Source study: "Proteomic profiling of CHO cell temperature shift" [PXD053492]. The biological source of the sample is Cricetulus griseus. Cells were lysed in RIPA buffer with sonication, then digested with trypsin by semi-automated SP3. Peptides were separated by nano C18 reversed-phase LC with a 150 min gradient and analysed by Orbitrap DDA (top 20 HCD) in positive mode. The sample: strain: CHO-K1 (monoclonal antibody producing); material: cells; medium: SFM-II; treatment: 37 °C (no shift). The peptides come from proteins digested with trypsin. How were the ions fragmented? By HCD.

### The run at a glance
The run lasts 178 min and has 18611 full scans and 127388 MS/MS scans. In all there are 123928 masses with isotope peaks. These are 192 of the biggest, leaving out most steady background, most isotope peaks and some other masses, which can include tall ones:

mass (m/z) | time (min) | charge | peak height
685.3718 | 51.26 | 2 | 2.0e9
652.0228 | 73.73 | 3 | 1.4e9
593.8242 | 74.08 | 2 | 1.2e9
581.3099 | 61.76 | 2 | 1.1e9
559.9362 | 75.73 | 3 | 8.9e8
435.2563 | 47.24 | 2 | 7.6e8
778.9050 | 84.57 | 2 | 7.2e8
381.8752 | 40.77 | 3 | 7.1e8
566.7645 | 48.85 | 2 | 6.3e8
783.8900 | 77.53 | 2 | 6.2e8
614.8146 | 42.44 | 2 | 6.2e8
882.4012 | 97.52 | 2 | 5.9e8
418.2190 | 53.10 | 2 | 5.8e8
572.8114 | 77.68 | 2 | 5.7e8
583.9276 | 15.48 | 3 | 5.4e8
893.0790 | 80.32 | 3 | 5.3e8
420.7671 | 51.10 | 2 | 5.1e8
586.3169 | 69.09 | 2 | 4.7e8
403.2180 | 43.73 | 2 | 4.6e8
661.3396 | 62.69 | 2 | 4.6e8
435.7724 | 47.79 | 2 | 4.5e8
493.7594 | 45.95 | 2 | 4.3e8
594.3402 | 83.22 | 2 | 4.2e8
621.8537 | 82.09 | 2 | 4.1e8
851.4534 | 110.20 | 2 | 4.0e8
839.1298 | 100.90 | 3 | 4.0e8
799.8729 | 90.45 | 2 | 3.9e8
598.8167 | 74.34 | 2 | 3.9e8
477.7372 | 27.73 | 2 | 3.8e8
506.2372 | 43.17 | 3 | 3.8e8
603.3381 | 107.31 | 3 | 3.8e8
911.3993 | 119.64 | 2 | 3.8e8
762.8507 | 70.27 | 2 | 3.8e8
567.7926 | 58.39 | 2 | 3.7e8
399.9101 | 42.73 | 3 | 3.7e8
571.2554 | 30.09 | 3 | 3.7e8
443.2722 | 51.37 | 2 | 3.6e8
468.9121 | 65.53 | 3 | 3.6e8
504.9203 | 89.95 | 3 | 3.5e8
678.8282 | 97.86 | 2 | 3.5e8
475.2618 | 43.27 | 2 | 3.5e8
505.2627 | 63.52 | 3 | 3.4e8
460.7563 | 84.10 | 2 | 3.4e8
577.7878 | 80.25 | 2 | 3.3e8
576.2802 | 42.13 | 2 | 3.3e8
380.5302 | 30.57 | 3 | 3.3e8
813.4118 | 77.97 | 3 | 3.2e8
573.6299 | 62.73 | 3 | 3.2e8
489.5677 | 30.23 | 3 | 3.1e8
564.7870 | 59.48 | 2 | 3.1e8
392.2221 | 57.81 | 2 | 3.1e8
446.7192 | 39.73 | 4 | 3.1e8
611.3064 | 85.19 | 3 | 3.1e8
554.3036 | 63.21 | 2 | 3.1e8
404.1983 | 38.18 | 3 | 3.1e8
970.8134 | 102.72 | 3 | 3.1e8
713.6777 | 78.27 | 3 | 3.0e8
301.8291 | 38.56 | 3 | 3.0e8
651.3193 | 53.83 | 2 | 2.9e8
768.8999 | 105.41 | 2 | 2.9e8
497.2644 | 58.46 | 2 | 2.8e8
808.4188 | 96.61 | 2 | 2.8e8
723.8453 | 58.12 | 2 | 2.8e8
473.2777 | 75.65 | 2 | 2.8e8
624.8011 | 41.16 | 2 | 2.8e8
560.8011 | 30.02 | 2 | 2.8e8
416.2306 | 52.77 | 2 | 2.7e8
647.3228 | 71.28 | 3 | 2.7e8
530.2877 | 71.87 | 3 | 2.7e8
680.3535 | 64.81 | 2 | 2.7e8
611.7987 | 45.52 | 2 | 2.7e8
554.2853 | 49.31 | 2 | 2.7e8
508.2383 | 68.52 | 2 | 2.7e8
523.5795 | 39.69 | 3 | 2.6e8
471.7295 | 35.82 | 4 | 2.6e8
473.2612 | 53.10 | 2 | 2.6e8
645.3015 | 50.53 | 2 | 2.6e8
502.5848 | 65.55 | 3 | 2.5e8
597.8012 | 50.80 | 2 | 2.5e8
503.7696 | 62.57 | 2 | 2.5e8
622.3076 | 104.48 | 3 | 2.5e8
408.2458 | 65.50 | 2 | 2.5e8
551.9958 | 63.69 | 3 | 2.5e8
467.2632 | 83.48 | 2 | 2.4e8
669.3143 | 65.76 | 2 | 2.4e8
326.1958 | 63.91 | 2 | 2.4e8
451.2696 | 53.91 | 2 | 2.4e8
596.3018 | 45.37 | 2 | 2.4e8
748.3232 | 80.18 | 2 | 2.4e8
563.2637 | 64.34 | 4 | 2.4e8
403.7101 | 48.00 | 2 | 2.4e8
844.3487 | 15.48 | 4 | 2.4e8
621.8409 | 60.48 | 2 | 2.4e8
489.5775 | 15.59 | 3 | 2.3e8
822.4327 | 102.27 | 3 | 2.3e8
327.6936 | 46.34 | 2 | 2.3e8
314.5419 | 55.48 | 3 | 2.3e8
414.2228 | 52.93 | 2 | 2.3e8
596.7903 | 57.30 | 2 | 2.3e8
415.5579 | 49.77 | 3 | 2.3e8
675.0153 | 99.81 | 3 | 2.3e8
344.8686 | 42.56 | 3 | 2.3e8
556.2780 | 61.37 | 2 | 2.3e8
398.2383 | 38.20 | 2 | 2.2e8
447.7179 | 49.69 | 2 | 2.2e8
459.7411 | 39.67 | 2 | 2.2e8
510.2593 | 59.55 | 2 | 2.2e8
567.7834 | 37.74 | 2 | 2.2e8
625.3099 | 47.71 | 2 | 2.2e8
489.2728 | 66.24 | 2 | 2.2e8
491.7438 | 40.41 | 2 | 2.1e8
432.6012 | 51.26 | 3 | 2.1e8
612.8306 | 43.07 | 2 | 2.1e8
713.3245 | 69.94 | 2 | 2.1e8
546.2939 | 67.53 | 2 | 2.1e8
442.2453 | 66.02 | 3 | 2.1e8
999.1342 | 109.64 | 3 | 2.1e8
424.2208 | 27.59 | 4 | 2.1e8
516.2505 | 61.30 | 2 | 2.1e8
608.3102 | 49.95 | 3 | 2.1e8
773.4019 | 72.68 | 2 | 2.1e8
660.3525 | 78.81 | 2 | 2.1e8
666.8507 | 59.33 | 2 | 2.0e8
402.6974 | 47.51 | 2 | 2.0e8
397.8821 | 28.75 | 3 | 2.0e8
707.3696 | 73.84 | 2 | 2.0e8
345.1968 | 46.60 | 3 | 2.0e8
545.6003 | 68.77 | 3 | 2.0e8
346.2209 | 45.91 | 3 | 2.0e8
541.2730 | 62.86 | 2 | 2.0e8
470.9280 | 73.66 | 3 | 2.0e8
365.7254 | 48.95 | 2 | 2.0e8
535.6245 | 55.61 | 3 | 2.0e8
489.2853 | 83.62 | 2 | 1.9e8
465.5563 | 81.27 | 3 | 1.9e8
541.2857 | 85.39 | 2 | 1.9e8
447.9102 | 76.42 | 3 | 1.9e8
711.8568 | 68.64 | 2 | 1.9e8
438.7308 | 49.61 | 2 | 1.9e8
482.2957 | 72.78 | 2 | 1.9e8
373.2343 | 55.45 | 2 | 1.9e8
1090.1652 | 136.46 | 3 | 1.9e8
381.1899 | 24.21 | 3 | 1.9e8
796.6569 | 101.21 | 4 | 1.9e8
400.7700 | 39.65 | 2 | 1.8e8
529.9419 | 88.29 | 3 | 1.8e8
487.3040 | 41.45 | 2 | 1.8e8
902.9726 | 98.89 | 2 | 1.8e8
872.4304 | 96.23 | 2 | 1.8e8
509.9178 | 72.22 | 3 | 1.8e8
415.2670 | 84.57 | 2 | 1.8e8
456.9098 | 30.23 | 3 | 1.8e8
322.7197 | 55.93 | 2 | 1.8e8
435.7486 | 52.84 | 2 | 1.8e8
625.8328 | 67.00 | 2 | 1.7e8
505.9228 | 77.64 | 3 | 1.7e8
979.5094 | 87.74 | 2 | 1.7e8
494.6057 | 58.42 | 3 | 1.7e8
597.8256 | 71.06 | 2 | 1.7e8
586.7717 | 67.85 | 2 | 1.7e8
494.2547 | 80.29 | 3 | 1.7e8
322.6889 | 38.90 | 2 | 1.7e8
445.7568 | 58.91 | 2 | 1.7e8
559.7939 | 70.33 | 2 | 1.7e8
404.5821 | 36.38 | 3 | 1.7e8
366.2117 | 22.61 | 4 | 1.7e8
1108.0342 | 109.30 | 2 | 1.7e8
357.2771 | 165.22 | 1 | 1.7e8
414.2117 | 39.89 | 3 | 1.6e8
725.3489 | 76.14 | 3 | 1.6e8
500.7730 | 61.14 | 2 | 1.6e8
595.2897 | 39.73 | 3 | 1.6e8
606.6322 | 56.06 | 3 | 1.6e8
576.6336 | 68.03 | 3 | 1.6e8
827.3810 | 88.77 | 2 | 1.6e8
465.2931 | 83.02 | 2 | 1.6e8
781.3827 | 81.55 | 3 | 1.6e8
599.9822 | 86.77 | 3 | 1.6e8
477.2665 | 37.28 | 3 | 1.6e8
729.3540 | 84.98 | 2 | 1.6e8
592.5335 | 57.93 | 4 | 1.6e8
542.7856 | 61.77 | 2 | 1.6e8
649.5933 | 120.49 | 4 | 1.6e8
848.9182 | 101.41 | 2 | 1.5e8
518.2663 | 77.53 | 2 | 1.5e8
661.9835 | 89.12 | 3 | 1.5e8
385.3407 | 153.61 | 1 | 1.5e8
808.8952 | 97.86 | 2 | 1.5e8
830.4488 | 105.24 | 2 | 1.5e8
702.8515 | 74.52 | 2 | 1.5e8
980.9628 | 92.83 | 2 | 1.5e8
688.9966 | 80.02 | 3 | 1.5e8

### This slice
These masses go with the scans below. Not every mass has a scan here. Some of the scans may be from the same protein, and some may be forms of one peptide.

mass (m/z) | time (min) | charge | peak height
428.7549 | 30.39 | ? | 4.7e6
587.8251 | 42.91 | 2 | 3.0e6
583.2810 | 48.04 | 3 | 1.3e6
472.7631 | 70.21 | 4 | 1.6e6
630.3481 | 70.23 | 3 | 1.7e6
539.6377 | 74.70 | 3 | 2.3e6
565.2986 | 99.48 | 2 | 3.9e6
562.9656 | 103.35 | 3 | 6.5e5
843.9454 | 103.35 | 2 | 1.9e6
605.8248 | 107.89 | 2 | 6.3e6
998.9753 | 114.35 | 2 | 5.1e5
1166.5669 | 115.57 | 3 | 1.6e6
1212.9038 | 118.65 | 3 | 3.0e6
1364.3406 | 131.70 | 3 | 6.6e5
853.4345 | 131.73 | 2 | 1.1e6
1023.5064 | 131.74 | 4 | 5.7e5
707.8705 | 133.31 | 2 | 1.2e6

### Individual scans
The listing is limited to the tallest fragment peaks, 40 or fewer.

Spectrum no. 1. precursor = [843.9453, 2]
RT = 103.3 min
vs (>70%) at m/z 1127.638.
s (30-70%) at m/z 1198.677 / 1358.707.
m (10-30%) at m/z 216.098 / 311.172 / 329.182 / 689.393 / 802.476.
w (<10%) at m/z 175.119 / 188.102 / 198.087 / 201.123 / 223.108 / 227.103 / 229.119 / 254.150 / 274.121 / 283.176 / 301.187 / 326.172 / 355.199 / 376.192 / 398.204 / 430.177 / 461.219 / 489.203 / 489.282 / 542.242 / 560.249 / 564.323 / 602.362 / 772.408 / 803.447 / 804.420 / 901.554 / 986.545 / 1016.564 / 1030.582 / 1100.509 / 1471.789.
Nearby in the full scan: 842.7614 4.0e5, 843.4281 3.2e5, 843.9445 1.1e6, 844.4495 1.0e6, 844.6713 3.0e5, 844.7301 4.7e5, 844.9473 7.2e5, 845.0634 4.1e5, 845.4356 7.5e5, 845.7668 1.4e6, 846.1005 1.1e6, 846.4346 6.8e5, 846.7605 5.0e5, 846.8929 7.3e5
Annotation: 175.119 [y1]; 188.102 [a2]; 198.087 [b2-18]; 201.123 [internal IS]; 216.098 [b2]; 227.103 [internal PE]; 229.119 [internal EV]; 274.121 [internal LC[Carbamidomethyl]]; 301.187 [a3]; 311.172 [b3-18]; 326.172 [internal PEV]; 329.182 [b3]; 376.192 [y3]; 489.282 [y4]; 542.242 [b5-18]; 560.249 [b5]; 564.323 [y10^2]; 602.362 [y5]; 689.393 [y6]; 802.476 [y7]; 901.554 [y8]; 1030.582 [y9]; 1127.638 [y10]; 1198.677 [y11]; 1358.707 [y12]; 1471.789 [y13]
Likeliest peptide: NTLC[Carbamidomethyl]APEVISLINSR (99%)
Protein: FAS-associated factor 2 (Faf2, A0A8C2MED2)

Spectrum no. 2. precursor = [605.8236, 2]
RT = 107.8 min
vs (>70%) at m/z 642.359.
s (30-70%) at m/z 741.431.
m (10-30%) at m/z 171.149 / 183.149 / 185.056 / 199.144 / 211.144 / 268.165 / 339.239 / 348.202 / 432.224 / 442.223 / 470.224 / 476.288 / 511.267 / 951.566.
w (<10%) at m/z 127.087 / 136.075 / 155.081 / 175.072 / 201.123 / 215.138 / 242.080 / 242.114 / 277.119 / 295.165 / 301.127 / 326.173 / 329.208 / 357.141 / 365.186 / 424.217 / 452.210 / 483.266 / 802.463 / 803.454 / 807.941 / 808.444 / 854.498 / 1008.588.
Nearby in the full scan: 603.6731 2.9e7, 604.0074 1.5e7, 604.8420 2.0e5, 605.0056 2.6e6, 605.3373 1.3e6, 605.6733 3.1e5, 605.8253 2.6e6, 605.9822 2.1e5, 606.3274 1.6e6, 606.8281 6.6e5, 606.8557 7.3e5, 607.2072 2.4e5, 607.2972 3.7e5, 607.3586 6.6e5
Annotation: 127.087 [internal GP-28]; 136.075 [Y immonium]; 155.081 [internal GP]; 175.072 [a2]; 183.149 [internal PL-28]; 185.056 [b2-18]; 211.144 [internal PL]; 242.080 [b3-18]; 242.114 [internal SGP]; 268.165 [internal GPL]; 295.165 [y2]; 301.127 [internal HY]; 348.202 [internal PLH]; 357.141 [b4]; 432.224 [y3]; 452.210 [b5-18]; 470.224 [b5]; 476.288 [y8^2]; 511.267 [internal PLHY]; 642.359 [y5]; 741.431 [y6]; 951.566 [y8]; 1008.588 [y9]
Likeliest peptide: DSGPLVPLHYL (99%)
Protein: Transmembrane protein 14C (Tmem14c, A0A061IDB4)

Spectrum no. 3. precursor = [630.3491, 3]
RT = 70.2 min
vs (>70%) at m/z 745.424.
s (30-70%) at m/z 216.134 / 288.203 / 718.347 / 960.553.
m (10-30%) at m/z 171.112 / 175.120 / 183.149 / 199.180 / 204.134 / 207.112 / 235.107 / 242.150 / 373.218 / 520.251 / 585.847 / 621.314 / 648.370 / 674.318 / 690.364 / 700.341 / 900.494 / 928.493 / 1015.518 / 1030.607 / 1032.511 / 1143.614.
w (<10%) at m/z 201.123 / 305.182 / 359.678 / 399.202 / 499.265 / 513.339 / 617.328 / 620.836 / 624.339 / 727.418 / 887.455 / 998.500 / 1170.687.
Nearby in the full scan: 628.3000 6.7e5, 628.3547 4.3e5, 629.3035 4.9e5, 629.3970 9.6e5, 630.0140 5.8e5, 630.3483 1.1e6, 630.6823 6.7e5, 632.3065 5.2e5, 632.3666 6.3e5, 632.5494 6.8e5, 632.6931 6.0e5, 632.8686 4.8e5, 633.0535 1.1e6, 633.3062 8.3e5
Annotation: 201.123 [internal IS]; 204.134 [y2]; 216.134 [internal SK]; 305.182 [y3]; 359.678 [b6^2]; 373.218 [y7^2]; 399.202 [b7-18^2]; 520.251 [b4]; 585.847 [y11^2]; 620.836 [b11^2]; 624.339 [precursor-17^3]; 648.370 [y6]; 700.341 [b6-18]; 718.347 [b6]; 727.418 [y7-18]; 745.424 [y7]; 900.494 [a8]; 928.493 [b8]; 960.553 [y9]; 998.500 [b9-17]; 1015.518 [b9]; 1143.614 [b10]; 1170.687 [y11]
Likeliest peptide: DRTFPTPISKPPVFTGK as its M+1 isotope (99%)
Protein: Dihydrolipoamide acetyltransferase component of pyruvate dehydrogenase complex (LOC100759869, A0A9J7F613)

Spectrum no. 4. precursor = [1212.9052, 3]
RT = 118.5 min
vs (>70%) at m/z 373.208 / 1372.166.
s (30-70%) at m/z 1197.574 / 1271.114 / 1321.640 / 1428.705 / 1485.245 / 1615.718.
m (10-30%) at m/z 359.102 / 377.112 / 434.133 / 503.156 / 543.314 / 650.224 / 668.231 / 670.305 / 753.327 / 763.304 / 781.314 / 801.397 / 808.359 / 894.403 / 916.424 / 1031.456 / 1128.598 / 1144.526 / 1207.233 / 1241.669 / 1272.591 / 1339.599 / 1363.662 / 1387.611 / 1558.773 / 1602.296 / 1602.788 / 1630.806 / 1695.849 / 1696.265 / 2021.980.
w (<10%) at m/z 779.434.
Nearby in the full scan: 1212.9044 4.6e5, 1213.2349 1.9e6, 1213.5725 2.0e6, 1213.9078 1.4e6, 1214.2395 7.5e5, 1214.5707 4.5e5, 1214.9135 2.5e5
Annotation: 359.102 [b3-18]; 373.208 [y3]; 377.112 [b3]; 434.133 [b4]; 503.156 [b5-18]; 543.314 [y5]; 650.224 [b6-18]; 668.231 [b6]; 753.327 [a7]; 763.304 [b7-18]; 781.314 [b7]; 801.397 [y7]; 808.359 [y14^2]; 894.403 [b8]; 916.424 [y8]; 1031.456 [y9]; 1144.526 [y10]; 1197.574 [y21^2]; 1207.233 [precursor-17^3]; 1271.114 [y22^2]; 1272.591 [y11]; 1321.640 [y23^2]; 1363.662 [y24-17^2]; 1372.166 [y24^2]; 1387.611 [y12]; 1428.705 [y25^2]; 1485.245 [y26^2]; 1558.773 [y27^2]; 1602.296 [y28^2]; 1602.788 [y28^2 isotope]; 1615.718 [y14]; 1630.806 [y29^2]; 2021.980 [b18]
Likeliest peptide: C[Carbamidomethyl]SEGSFLLTTFPRPVTVEPMDQLDDEEGLPEK (99%)
Protein: Non-POU domain-containing octamer-binding protein (Nono, A0A8C2L8F1)

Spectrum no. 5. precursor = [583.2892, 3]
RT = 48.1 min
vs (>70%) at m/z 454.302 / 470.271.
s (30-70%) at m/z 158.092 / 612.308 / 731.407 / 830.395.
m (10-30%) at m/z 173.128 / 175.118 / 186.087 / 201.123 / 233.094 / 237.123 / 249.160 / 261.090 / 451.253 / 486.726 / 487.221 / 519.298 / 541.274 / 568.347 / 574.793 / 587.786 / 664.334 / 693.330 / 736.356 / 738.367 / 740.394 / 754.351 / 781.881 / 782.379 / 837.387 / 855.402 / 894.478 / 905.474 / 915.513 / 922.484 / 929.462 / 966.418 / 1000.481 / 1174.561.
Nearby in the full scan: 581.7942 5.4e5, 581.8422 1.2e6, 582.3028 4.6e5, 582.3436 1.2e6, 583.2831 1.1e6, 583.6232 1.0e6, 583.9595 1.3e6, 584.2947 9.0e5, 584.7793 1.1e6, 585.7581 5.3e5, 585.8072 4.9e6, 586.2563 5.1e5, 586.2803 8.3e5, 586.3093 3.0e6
Annotation: 249.160 [a2]; 486.726 [y9^2]; 541.274 [y5]; 612.308 [y6]; 736.356 [y13^2]
Likeliest peptide: IYKEIEC[Carbamidomethyl]SIAGAHEK (90%)
Protein: THO complex 7 (Thoc7, A0A8C2M5G5)

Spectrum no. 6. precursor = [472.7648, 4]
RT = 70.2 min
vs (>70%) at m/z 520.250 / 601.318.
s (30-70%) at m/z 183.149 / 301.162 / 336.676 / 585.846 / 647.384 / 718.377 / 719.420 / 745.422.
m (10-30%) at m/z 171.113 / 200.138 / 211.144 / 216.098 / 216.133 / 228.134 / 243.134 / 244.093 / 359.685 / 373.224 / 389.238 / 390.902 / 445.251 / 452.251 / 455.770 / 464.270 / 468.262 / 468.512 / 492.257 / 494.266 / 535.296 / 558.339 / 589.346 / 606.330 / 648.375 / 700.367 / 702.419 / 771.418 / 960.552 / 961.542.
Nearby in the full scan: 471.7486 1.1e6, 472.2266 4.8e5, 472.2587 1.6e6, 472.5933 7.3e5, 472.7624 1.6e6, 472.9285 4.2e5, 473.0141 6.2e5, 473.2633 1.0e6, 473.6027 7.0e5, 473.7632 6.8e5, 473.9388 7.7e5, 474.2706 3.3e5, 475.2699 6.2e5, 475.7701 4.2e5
Annotation: 359.685 [b6^2]; 390.902 [y11^3]; 452.251 [y4]; 468.262 [precursor-18^4]; 468.512 [precursor-17^4]; 492.257 [a4]; 520.250 [b4]; 585.846 [y11^2]; 648.375 [y6]; 745.422 [y7]; 960.552 [y9]
Likeliest peptide: DRTFPTPISKPPVFTGK (90%)
Protein: Dihydrolipoamide acetyltransferase component of pyruvate dehydrogenase complex (LOC100759869, A0A9J7F613)

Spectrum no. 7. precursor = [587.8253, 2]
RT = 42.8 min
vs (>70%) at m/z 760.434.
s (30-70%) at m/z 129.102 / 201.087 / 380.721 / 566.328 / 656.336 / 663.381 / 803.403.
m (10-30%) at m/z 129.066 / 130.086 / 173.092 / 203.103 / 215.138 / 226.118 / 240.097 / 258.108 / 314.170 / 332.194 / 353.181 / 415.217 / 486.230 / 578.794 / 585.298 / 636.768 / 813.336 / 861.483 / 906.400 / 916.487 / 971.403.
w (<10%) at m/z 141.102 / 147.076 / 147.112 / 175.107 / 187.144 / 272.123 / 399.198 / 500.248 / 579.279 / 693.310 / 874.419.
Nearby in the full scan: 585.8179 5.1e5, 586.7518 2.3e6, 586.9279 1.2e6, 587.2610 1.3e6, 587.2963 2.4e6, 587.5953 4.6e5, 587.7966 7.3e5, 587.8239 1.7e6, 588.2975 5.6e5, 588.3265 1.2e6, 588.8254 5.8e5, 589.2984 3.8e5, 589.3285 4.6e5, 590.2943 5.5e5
Annotation: 129.102 [y1-18]; 130.086 [y1-17]; 147.112 [y1]; 173.092 [a2]; 187.144 [internal IT-28]; 201.087 [b2]; 215.138 [internal IT]; 226.118 [internal PQ]; 314.170 [b3]; 332.194 [y6^2]; 380.721 [y7^2]; 415.217 [b4]; 566.328 [y5]; 663.381 [y6]; 760.434 [y7]; 861.483 [y8]
Likeliest peptide: AEITPPPPQPK (99%)
Protein: Dihydrolipoamide acetyltransferase component of pyruvate dehydrogenase complex (LOC100759869, A0A9J7F613)

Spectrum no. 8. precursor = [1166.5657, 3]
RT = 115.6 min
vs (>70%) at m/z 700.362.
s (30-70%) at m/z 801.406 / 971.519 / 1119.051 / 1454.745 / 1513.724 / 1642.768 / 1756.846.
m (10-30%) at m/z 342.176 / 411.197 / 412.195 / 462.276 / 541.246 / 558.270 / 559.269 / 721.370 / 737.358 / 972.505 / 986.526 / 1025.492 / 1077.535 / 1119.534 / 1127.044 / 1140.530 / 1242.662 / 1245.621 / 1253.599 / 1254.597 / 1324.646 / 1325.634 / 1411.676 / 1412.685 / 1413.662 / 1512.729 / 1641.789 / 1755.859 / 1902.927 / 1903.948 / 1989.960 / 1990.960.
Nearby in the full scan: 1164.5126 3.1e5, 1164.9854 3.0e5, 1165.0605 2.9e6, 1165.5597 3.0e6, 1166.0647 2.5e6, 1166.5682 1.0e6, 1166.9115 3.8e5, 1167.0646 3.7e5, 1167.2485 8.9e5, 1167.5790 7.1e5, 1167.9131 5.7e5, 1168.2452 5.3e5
Annotation: 342.176 [y6-17^2]; 700.362 [y6]; 721.370 [b8]; 801.406 [y7]; 971.519 [y9]; 1077.535 [b12]; 1127.044 [y22^2]; 1242.662 [y12]; 1245.621 [b14]; 1454.745 [y14]
Likeliest peptide: GAMPPAPVPTGTPAPPGPATMM[Oxidation]PDGTLGLTPPTTER (30%) or GAMPPAPVPTGTPAPPGPATM[Oxidation]MPDGTLGLTPPTTER (25%)
The fragments leave the site open.
Protein: Non-POU domain-containing octamer-binding protein (Nono, A0A8C2L8F1), if the peptide is right

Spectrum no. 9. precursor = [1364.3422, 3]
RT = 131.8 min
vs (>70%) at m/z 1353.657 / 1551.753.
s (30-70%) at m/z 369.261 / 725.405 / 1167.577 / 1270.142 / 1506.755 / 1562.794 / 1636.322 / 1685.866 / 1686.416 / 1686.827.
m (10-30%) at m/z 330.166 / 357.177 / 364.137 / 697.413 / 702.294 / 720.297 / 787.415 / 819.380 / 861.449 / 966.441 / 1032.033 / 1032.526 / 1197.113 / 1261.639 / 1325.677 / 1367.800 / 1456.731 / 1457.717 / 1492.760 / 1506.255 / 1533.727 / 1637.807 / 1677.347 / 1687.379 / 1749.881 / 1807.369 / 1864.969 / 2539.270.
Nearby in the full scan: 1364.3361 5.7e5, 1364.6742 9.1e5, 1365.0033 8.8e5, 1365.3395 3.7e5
Annotation: 330.166 [internal TEV]; 357.177 [internal QDL]; 364.137 [y3]; 369.261 [b3]; 697.413 [a6]; 702.294 [y6-18]; 720.297 [y6]; 725.405 [b6]; 819.380 [y7]; 966.441 [y8]; 1167.577 [b10]; 1261.639 [y23-17^2]; 1270.142 [y23^2]; 1353.657 [b11]; 1456.731 [b26^2]; 1506.255 [b27^2]; 1506.755 [b27^2 isotope]; 1533.727 [b13-18]; 1551.753 [b13]; 1562.794 [b28^2]; 1636.322 [b29^2]; 1677.347 [b30-17^2]; 1685.866 [b30^2]; 1749.881 [b31^2]; 1807.369 [b32^2]; 2539.270 [y23]
Likeliest peptide: RVLPC[Carbamidomethyl]VPSEEWPTPPTLQEAGLSHTEVLFVQDLTDE as its M+1 isotope (90%)
Protein: FAS-associated factor 2 (Faf2, A0A8C2MED2)

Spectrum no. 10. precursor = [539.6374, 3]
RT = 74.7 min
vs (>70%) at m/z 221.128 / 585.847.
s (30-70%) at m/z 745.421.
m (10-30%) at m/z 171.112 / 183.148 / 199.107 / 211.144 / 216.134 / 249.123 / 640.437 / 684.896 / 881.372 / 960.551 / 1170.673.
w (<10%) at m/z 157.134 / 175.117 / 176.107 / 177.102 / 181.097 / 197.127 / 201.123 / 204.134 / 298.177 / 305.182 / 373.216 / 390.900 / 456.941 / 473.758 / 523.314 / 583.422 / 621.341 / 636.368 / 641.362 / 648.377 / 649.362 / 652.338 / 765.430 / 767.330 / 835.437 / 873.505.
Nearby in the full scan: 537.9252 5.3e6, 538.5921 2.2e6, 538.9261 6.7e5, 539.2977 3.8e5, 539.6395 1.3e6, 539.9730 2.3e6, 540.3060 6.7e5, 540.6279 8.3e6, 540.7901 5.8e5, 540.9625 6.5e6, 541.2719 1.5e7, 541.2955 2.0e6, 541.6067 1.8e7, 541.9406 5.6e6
Compared with scan 6, this peptide measures about 271.14 Da lighter. Recurring here: that scan's y6, y7, y9 and y11^2.
Annotation: 171.112 [internal PT-28]; 181.097 [internal PT-18]; 183.148 [internal PI-28]; 197.127 [internal PV]; 199.107 [internal PT]; 201.123 [internal IS]; 204.134 [y2]; 211.144 [internal PI]; 216.134 [internal SK]; 221.128 [a2]; 249.123 [b2]; 298.177 [internal PIS]; 305.182 [y3]; 373.216 [y7^2]; 585.847 [y11^2]; 636.368 [y12^2]; 648.377 [y6]; 684.896 [y13^2]; 745.421 [y7]; 960.551 [y9]
Likeliest peptide: TFPTPISKPPVFTGK (99%)
Protein: Dihydrolipoamide acetyltransferase component of pyruvate dehydrogenase complex (LOC100759869, A0A9J7F613)
Further peaks fit a co-eluting peptide: HNELTGDNVGPLILK [z=3] - 583.422 [y5]; 640.437 [y6]; 767.330 [b7]; 881.372 [b8]

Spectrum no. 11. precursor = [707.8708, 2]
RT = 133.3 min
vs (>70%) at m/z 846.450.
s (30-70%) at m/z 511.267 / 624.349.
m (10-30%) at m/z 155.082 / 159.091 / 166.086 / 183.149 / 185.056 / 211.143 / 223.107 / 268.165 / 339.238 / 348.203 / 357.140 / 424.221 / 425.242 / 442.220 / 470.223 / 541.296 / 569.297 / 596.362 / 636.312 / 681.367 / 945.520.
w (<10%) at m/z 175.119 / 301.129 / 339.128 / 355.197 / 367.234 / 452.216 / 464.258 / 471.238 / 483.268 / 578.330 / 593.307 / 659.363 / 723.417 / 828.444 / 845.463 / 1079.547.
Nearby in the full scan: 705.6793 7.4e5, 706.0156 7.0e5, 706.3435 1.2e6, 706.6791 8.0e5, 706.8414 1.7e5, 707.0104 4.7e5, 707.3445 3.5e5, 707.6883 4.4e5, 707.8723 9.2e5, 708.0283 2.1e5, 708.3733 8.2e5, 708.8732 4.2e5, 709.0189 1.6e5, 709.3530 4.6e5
Relative to scan 2, this peptide measures about 204.09 Da heavier. Recurring here: that scan's b4 and b5. Moved by the same mass, divided by the ion's charge: scan 2's y3 to 636.312 (y5 here), y5 to 846.450 (y7 here), y6 to 945.520 (y8 here), y8^2 to 578.330 (y10^2 here).
Annotation: 155.082 [internal GP]; 166.086 [y1]; 183.149 [internal PL-28]; 185.056 [b2-18]; 211.143 [internal PL]; 223.107 [y2]; 268.165 [internal GPL]; 301.129 [internal HY]; 339.128 [b4-18]; 348.203 [internal PLH]; 355.197 [internal SGPL]; 357.140 [b4]; 367.234 [internal GPLV]; 452.216 [b5-18]; 470.223 [b5]; 511.267 [internal PLHY]; 541.296 [a6]; 569.297 [b6]; 578.330 [y10^2]; 624.349 [internal PLHYL]; 636.312 [y5]; 681.367 [internal PLHYLG]; 846.450 [y7]; 945.520 [y8]; 1079.547 [b10]
Likeliest peptide: DSGPLVPLHYLGF (99%)
Protein: Transmembrane protein 14C (Tmem14c, A0A061IDB4)

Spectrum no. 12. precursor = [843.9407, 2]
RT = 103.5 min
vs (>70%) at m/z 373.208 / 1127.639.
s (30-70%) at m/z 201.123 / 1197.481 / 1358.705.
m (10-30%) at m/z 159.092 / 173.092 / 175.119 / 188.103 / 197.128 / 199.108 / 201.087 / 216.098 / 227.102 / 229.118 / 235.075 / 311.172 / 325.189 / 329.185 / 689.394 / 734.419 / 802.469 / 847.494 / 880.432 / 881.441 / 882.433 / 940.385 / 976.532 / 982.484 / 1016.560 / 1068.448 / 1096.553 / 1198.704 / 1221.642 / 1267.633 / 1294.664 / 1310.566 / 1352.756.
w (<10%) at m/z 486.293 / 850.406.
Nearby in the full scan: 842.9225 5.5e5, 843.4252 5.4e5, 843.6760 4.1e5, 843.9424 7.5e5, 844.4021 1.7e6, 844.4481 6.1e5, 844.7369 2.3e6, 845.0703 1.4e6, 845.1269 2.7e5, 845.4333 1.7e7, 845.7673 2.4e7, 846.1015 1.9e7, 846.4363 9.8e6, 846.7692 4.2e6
Same precursor as scan 1 and at about the same time. Recurring here: scan 1's b2, b3, y1, y6, y7, y10 and y12.
Annotation: 175.119 [y1]; 188.103 [a2]; 216.098 [b2]; 311.172 [b3-18]; 329.185 [b3]; 689.394 [y6]; 802.469 [y7]; 1127.639 [y10]; 1294.664 [b12-17]; 1358.705 [y12]
Likeliest peptide: NTLC[Carbamidomethyl]APEVISLINSR (90%)
Protein: FAS-associated factor 2 (Faf2, A0A8C2MED2)
Further peaks fit a co-eluting peptide: DLC[Carbamidomethyl]DGHLEGAEIGSTEITFIPEK [z=3] - 229.118 [b2]; 373.208 [y3]; 486.293 [y4]; 847.494 [y7]; 940.385 [b8]; 976.532 [y8]; 1068.448 [b10]; 1197.481 [b11]; 1221.642 [y11]; 1310.566 [b12]

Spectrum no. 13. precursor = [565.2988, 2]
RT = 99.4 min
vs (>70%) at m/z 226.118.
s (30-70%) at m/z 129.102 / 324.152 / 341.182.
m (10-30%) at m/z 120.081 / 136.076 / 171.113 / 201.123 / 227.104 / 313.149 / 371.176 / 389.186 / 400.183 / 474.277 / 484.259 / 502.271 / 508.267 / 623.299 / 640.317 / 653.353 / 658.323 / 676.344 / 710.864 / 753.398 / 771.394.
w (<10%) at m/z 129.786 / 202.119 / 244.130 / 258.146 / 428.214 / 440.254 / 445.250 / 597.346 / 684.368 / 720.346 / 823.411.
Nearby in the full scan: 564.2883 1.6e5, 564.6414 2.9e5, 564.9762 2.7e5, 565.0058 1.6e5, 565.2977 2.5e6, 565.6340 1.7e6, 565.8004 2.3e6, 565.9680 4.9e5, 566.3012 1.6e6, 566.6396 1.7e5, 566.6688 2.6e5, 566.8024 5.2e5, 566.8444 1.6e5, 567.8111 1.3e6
Annotation: 171.113 [b2]; 226.118 [y2-18]; 227.104 [y2-17]; 244.130 [y2]; 258.146 [internal GIS]; 313.149 [internal SPQ]; 324.152 [y3-17]; 341.182 [y3]; 389.186 [internal GISM]; 400.183 [internal SSPQ]; 428.214 [y4]; 445.250 [internal ISML]; 474.277 [a5]; 484.259 [b5-18]; 502.271 [b5]; 597.346 [b6-18]
Likeliest peptide: LGISMLSSPQP (99%)
Protein: Transmembrane protein 14C (Tmem14c, A0A061IDB4)

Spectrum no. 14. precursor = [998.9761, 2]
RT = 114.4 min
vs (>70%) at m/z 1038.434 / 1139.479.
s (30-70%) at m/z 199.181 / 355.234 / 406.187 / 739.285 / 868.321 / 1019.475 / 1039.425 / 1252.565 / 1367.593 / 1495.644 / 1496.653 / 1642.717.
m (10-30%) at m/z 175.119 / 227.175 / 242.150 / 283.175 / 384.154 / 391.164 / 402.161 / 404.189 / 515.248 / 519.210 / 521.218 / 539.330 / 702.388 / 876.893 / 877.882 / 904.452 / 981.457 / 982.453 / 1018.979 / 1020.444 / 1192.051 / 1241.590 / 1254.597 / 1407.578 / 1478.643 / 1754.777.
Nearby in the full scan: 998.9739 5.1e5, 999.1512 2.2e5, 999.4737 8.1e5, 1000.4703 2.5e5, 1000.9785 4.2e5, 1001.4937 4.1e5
Annotation: 175.119 [y1]; 199.181 [a2]; 227.175 [b2]; 242.150 [internal LQ]; 355.234 [b3]; 391.164 [internal FQD]; 406.187 [y3]; 521.218 [y4]; 739.285 [y6]; 868.321 [y7]; 876.893 [y15-18^2]; 1038.434 [y9]; 1139.479 [y10]; 1252.565 [y11]; 1367.593 [y12]; 1495.644 [y13]; 1496.653 [y13 isotope]; 1642.717 [y14]
Likeliest peptide: LLQFQDLTGIESMDQCR (99%)
Protein: FAS-associated factor 2 (Faf2, A0A8C2MED2)

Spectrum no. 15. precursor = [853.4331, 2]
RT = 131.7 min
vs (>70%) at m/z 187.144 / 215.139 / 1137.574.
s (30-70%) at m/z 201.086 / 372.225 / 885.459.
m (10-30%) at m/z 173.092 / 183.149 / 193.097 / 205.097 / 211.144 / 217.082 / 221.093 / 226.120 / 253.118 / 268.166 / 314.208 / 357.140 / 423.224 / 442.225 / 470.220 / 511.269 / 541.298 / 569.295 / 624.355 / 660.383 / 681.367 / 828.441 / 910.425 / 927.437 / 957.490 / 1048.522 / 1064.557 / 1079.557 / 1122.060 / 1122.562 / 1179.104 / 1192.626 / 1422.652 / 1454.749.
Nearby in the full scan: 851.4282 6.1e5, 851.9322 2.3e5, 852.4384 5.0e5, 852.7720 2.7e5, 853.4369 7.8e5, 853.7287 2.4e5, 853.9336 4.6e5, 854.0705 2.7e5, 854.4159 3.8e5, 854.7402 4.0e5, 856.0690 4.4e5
Against scan 11, the neutral mass is about 291.12 Da heavier. Recurring here: that scan's b4, b5, b6 and b10. Moved by the same mass: that scan's y5 to 927.437 (y8 here), y7 to 1137.574 (y10 here).
Annotation: 253.118 [y2]; 268.166 [internal GPL]; 357.140 [b4]; 470.220 [b5]; 511.269 [internal PLHY]; 541.298 [a6]; 569.295 [b6]; 624.355 [internal PLHYL]; 681.367 [internal PLHYLG]; 927.437 [y8]; 1079.557 [b10]; 1137.574 [y10]; 1192.626 [b11]
Likeliest peptide: DSGPLVPLHYLGFGYA (90%)
Protein: Transmembrane protein 14C (Tmem14c, A0A061IDB4)

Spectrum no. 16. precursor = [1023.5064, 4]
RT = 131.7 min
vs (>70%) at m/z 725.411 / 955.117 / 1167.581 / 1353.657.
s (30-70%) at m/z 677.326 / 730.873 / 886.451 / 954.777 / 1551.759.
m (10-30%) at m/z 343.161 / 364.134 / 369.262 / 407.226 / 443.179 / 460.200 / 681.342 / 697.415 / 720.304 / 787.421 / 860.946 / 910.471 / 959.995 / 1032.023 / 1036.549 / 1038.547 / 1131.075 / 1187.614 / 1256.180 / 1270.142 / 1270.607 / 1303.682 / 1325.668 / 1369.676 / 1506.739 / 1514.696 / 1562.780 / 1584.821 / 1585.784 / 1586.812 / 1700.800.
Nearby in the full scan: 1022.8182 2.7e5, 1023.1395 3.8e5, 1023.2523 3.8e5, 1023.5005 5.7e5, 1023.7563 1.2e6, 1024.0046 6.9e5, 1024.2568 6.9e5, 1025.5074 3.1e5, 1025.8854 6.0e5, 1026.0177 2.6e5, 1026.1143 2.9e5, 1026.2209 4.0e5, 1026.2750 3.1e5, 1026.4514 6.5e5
Annotation: 343.161 [internal VQD]; 364.134 [y3]; 369.262 [b3]; 443.179 [internal PSEE]; 677.326 [b11^2]; 697.415 [a6]; 720.304 [y6]; 725.411 [b6]; 1038.547 [b9]; 1167.581 [b10]; 1270.142 [y23^2]; 1325.668 [a11]; 1353.657 [b11]; 1551.759 [b13]; 1562.780 [b28^2]
Likeliest peptide: RVLPC[Carbamidomethyl]VPSEEWPTPPTLQEAGLSHTEVLFVQDLTDE as its M+1 isotope (85%)
Protein: FAS-associated factor 2 (Faf2, A0A8C2MED2)

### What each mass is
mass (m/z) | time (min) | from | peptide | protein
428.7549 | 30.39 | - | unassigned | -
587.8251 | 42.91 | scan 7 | AEITPPPPQPK | Dihydrolipoamide acetyltransferase component of pyruvate dehydrogenase complex (A0A9J7F613)
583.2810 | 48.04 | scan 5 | IYKEIEC[Carbamidomethyl]SIAGAHEK | Thoc7
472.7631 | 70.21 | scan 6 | DRTFPTPISKPPVFTGK | Dihydrolipoamide acetyltransferase component of pyruvate dehydrogenase complex (A0A9J7F613)
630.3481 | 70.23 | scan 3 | DRTFPTPISKPPVFTGK as its M+1 isotope | Dihydrolipoamide acetyltransferase component of pyruvate dehydrogenase complex (A0A9J7F613)
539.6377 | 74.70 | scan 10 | TFPTPISKPPVFTGK | Dihydrolipoamide acetyltransferase component of pyruvate dehydrogenase complex (A0A9J7F613)
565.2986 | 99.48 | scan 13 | LGISMLSSPQP | Tmem14c
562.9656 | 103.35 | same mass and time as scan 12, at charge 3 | NTLC[Carbamidomethyl]APEVISLINSR | Faf2
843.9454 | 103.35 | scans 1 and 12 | NTLC[Carbamidomethyl]APEVISLINSR | Faf2
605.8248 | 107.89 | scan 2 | DSGPLVPLHYL | Tmem14c
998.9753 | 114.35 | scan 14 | LLQFQDLTGIESMDQCR | Faf2
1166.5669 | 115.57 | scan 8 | GAMPPAPVPTGTPAPPGPATMM[Oxidation]PDGTLGLTPPTTER (only a guess) | Nono, if the peptide is right
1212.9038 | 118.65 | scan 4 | C[Carbamidomethyl]SEGSFLLTTFPRPVTVEPMDQLDDEEGLPEK | Nono
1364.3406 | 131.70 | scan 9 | RVLPC[Carbamidomethyl]VPSEEWPTPPTLQEAGLSHTEVLFVQDLTDE as its M+1 isotope | Faf2
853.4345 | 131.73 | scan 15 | DSGPLVPLHYLGFGYA | Tmem14c
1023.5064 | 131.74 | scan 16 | RVLPC[Carbamidomethyl]VPSEEWPTPPTLQEAGLSHTEVLFVQDLTDE as its M+1 isotope | Faf2
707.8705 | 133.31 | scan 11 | DSGPLVPLHYLGF | Tmem14c

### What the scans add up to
- Scans 1, 9, 12, 14 and 16: 3 peptides of FAS-associated factor 2 (Faf2, A0A8C2MED2). These scans cover residues 17-33, 191-205 and 410-445 of its 445 residues.
- Scans 2, 11, 13 and 15: 4 peptides of Transmembrane protein 14C (Tmem14c, A0A061IDB4). These scans cover residues 4-19 and 104-114 of its 114 residues.
- Scans 3, 6, 7 and 10: 3 peptides of Dihydrolipoamide acetyltransferase component of pyruvate dehydrogenase complex (LOC100759869, A0A9J7F613). These scans cover residues 307-334 of its 566 residues.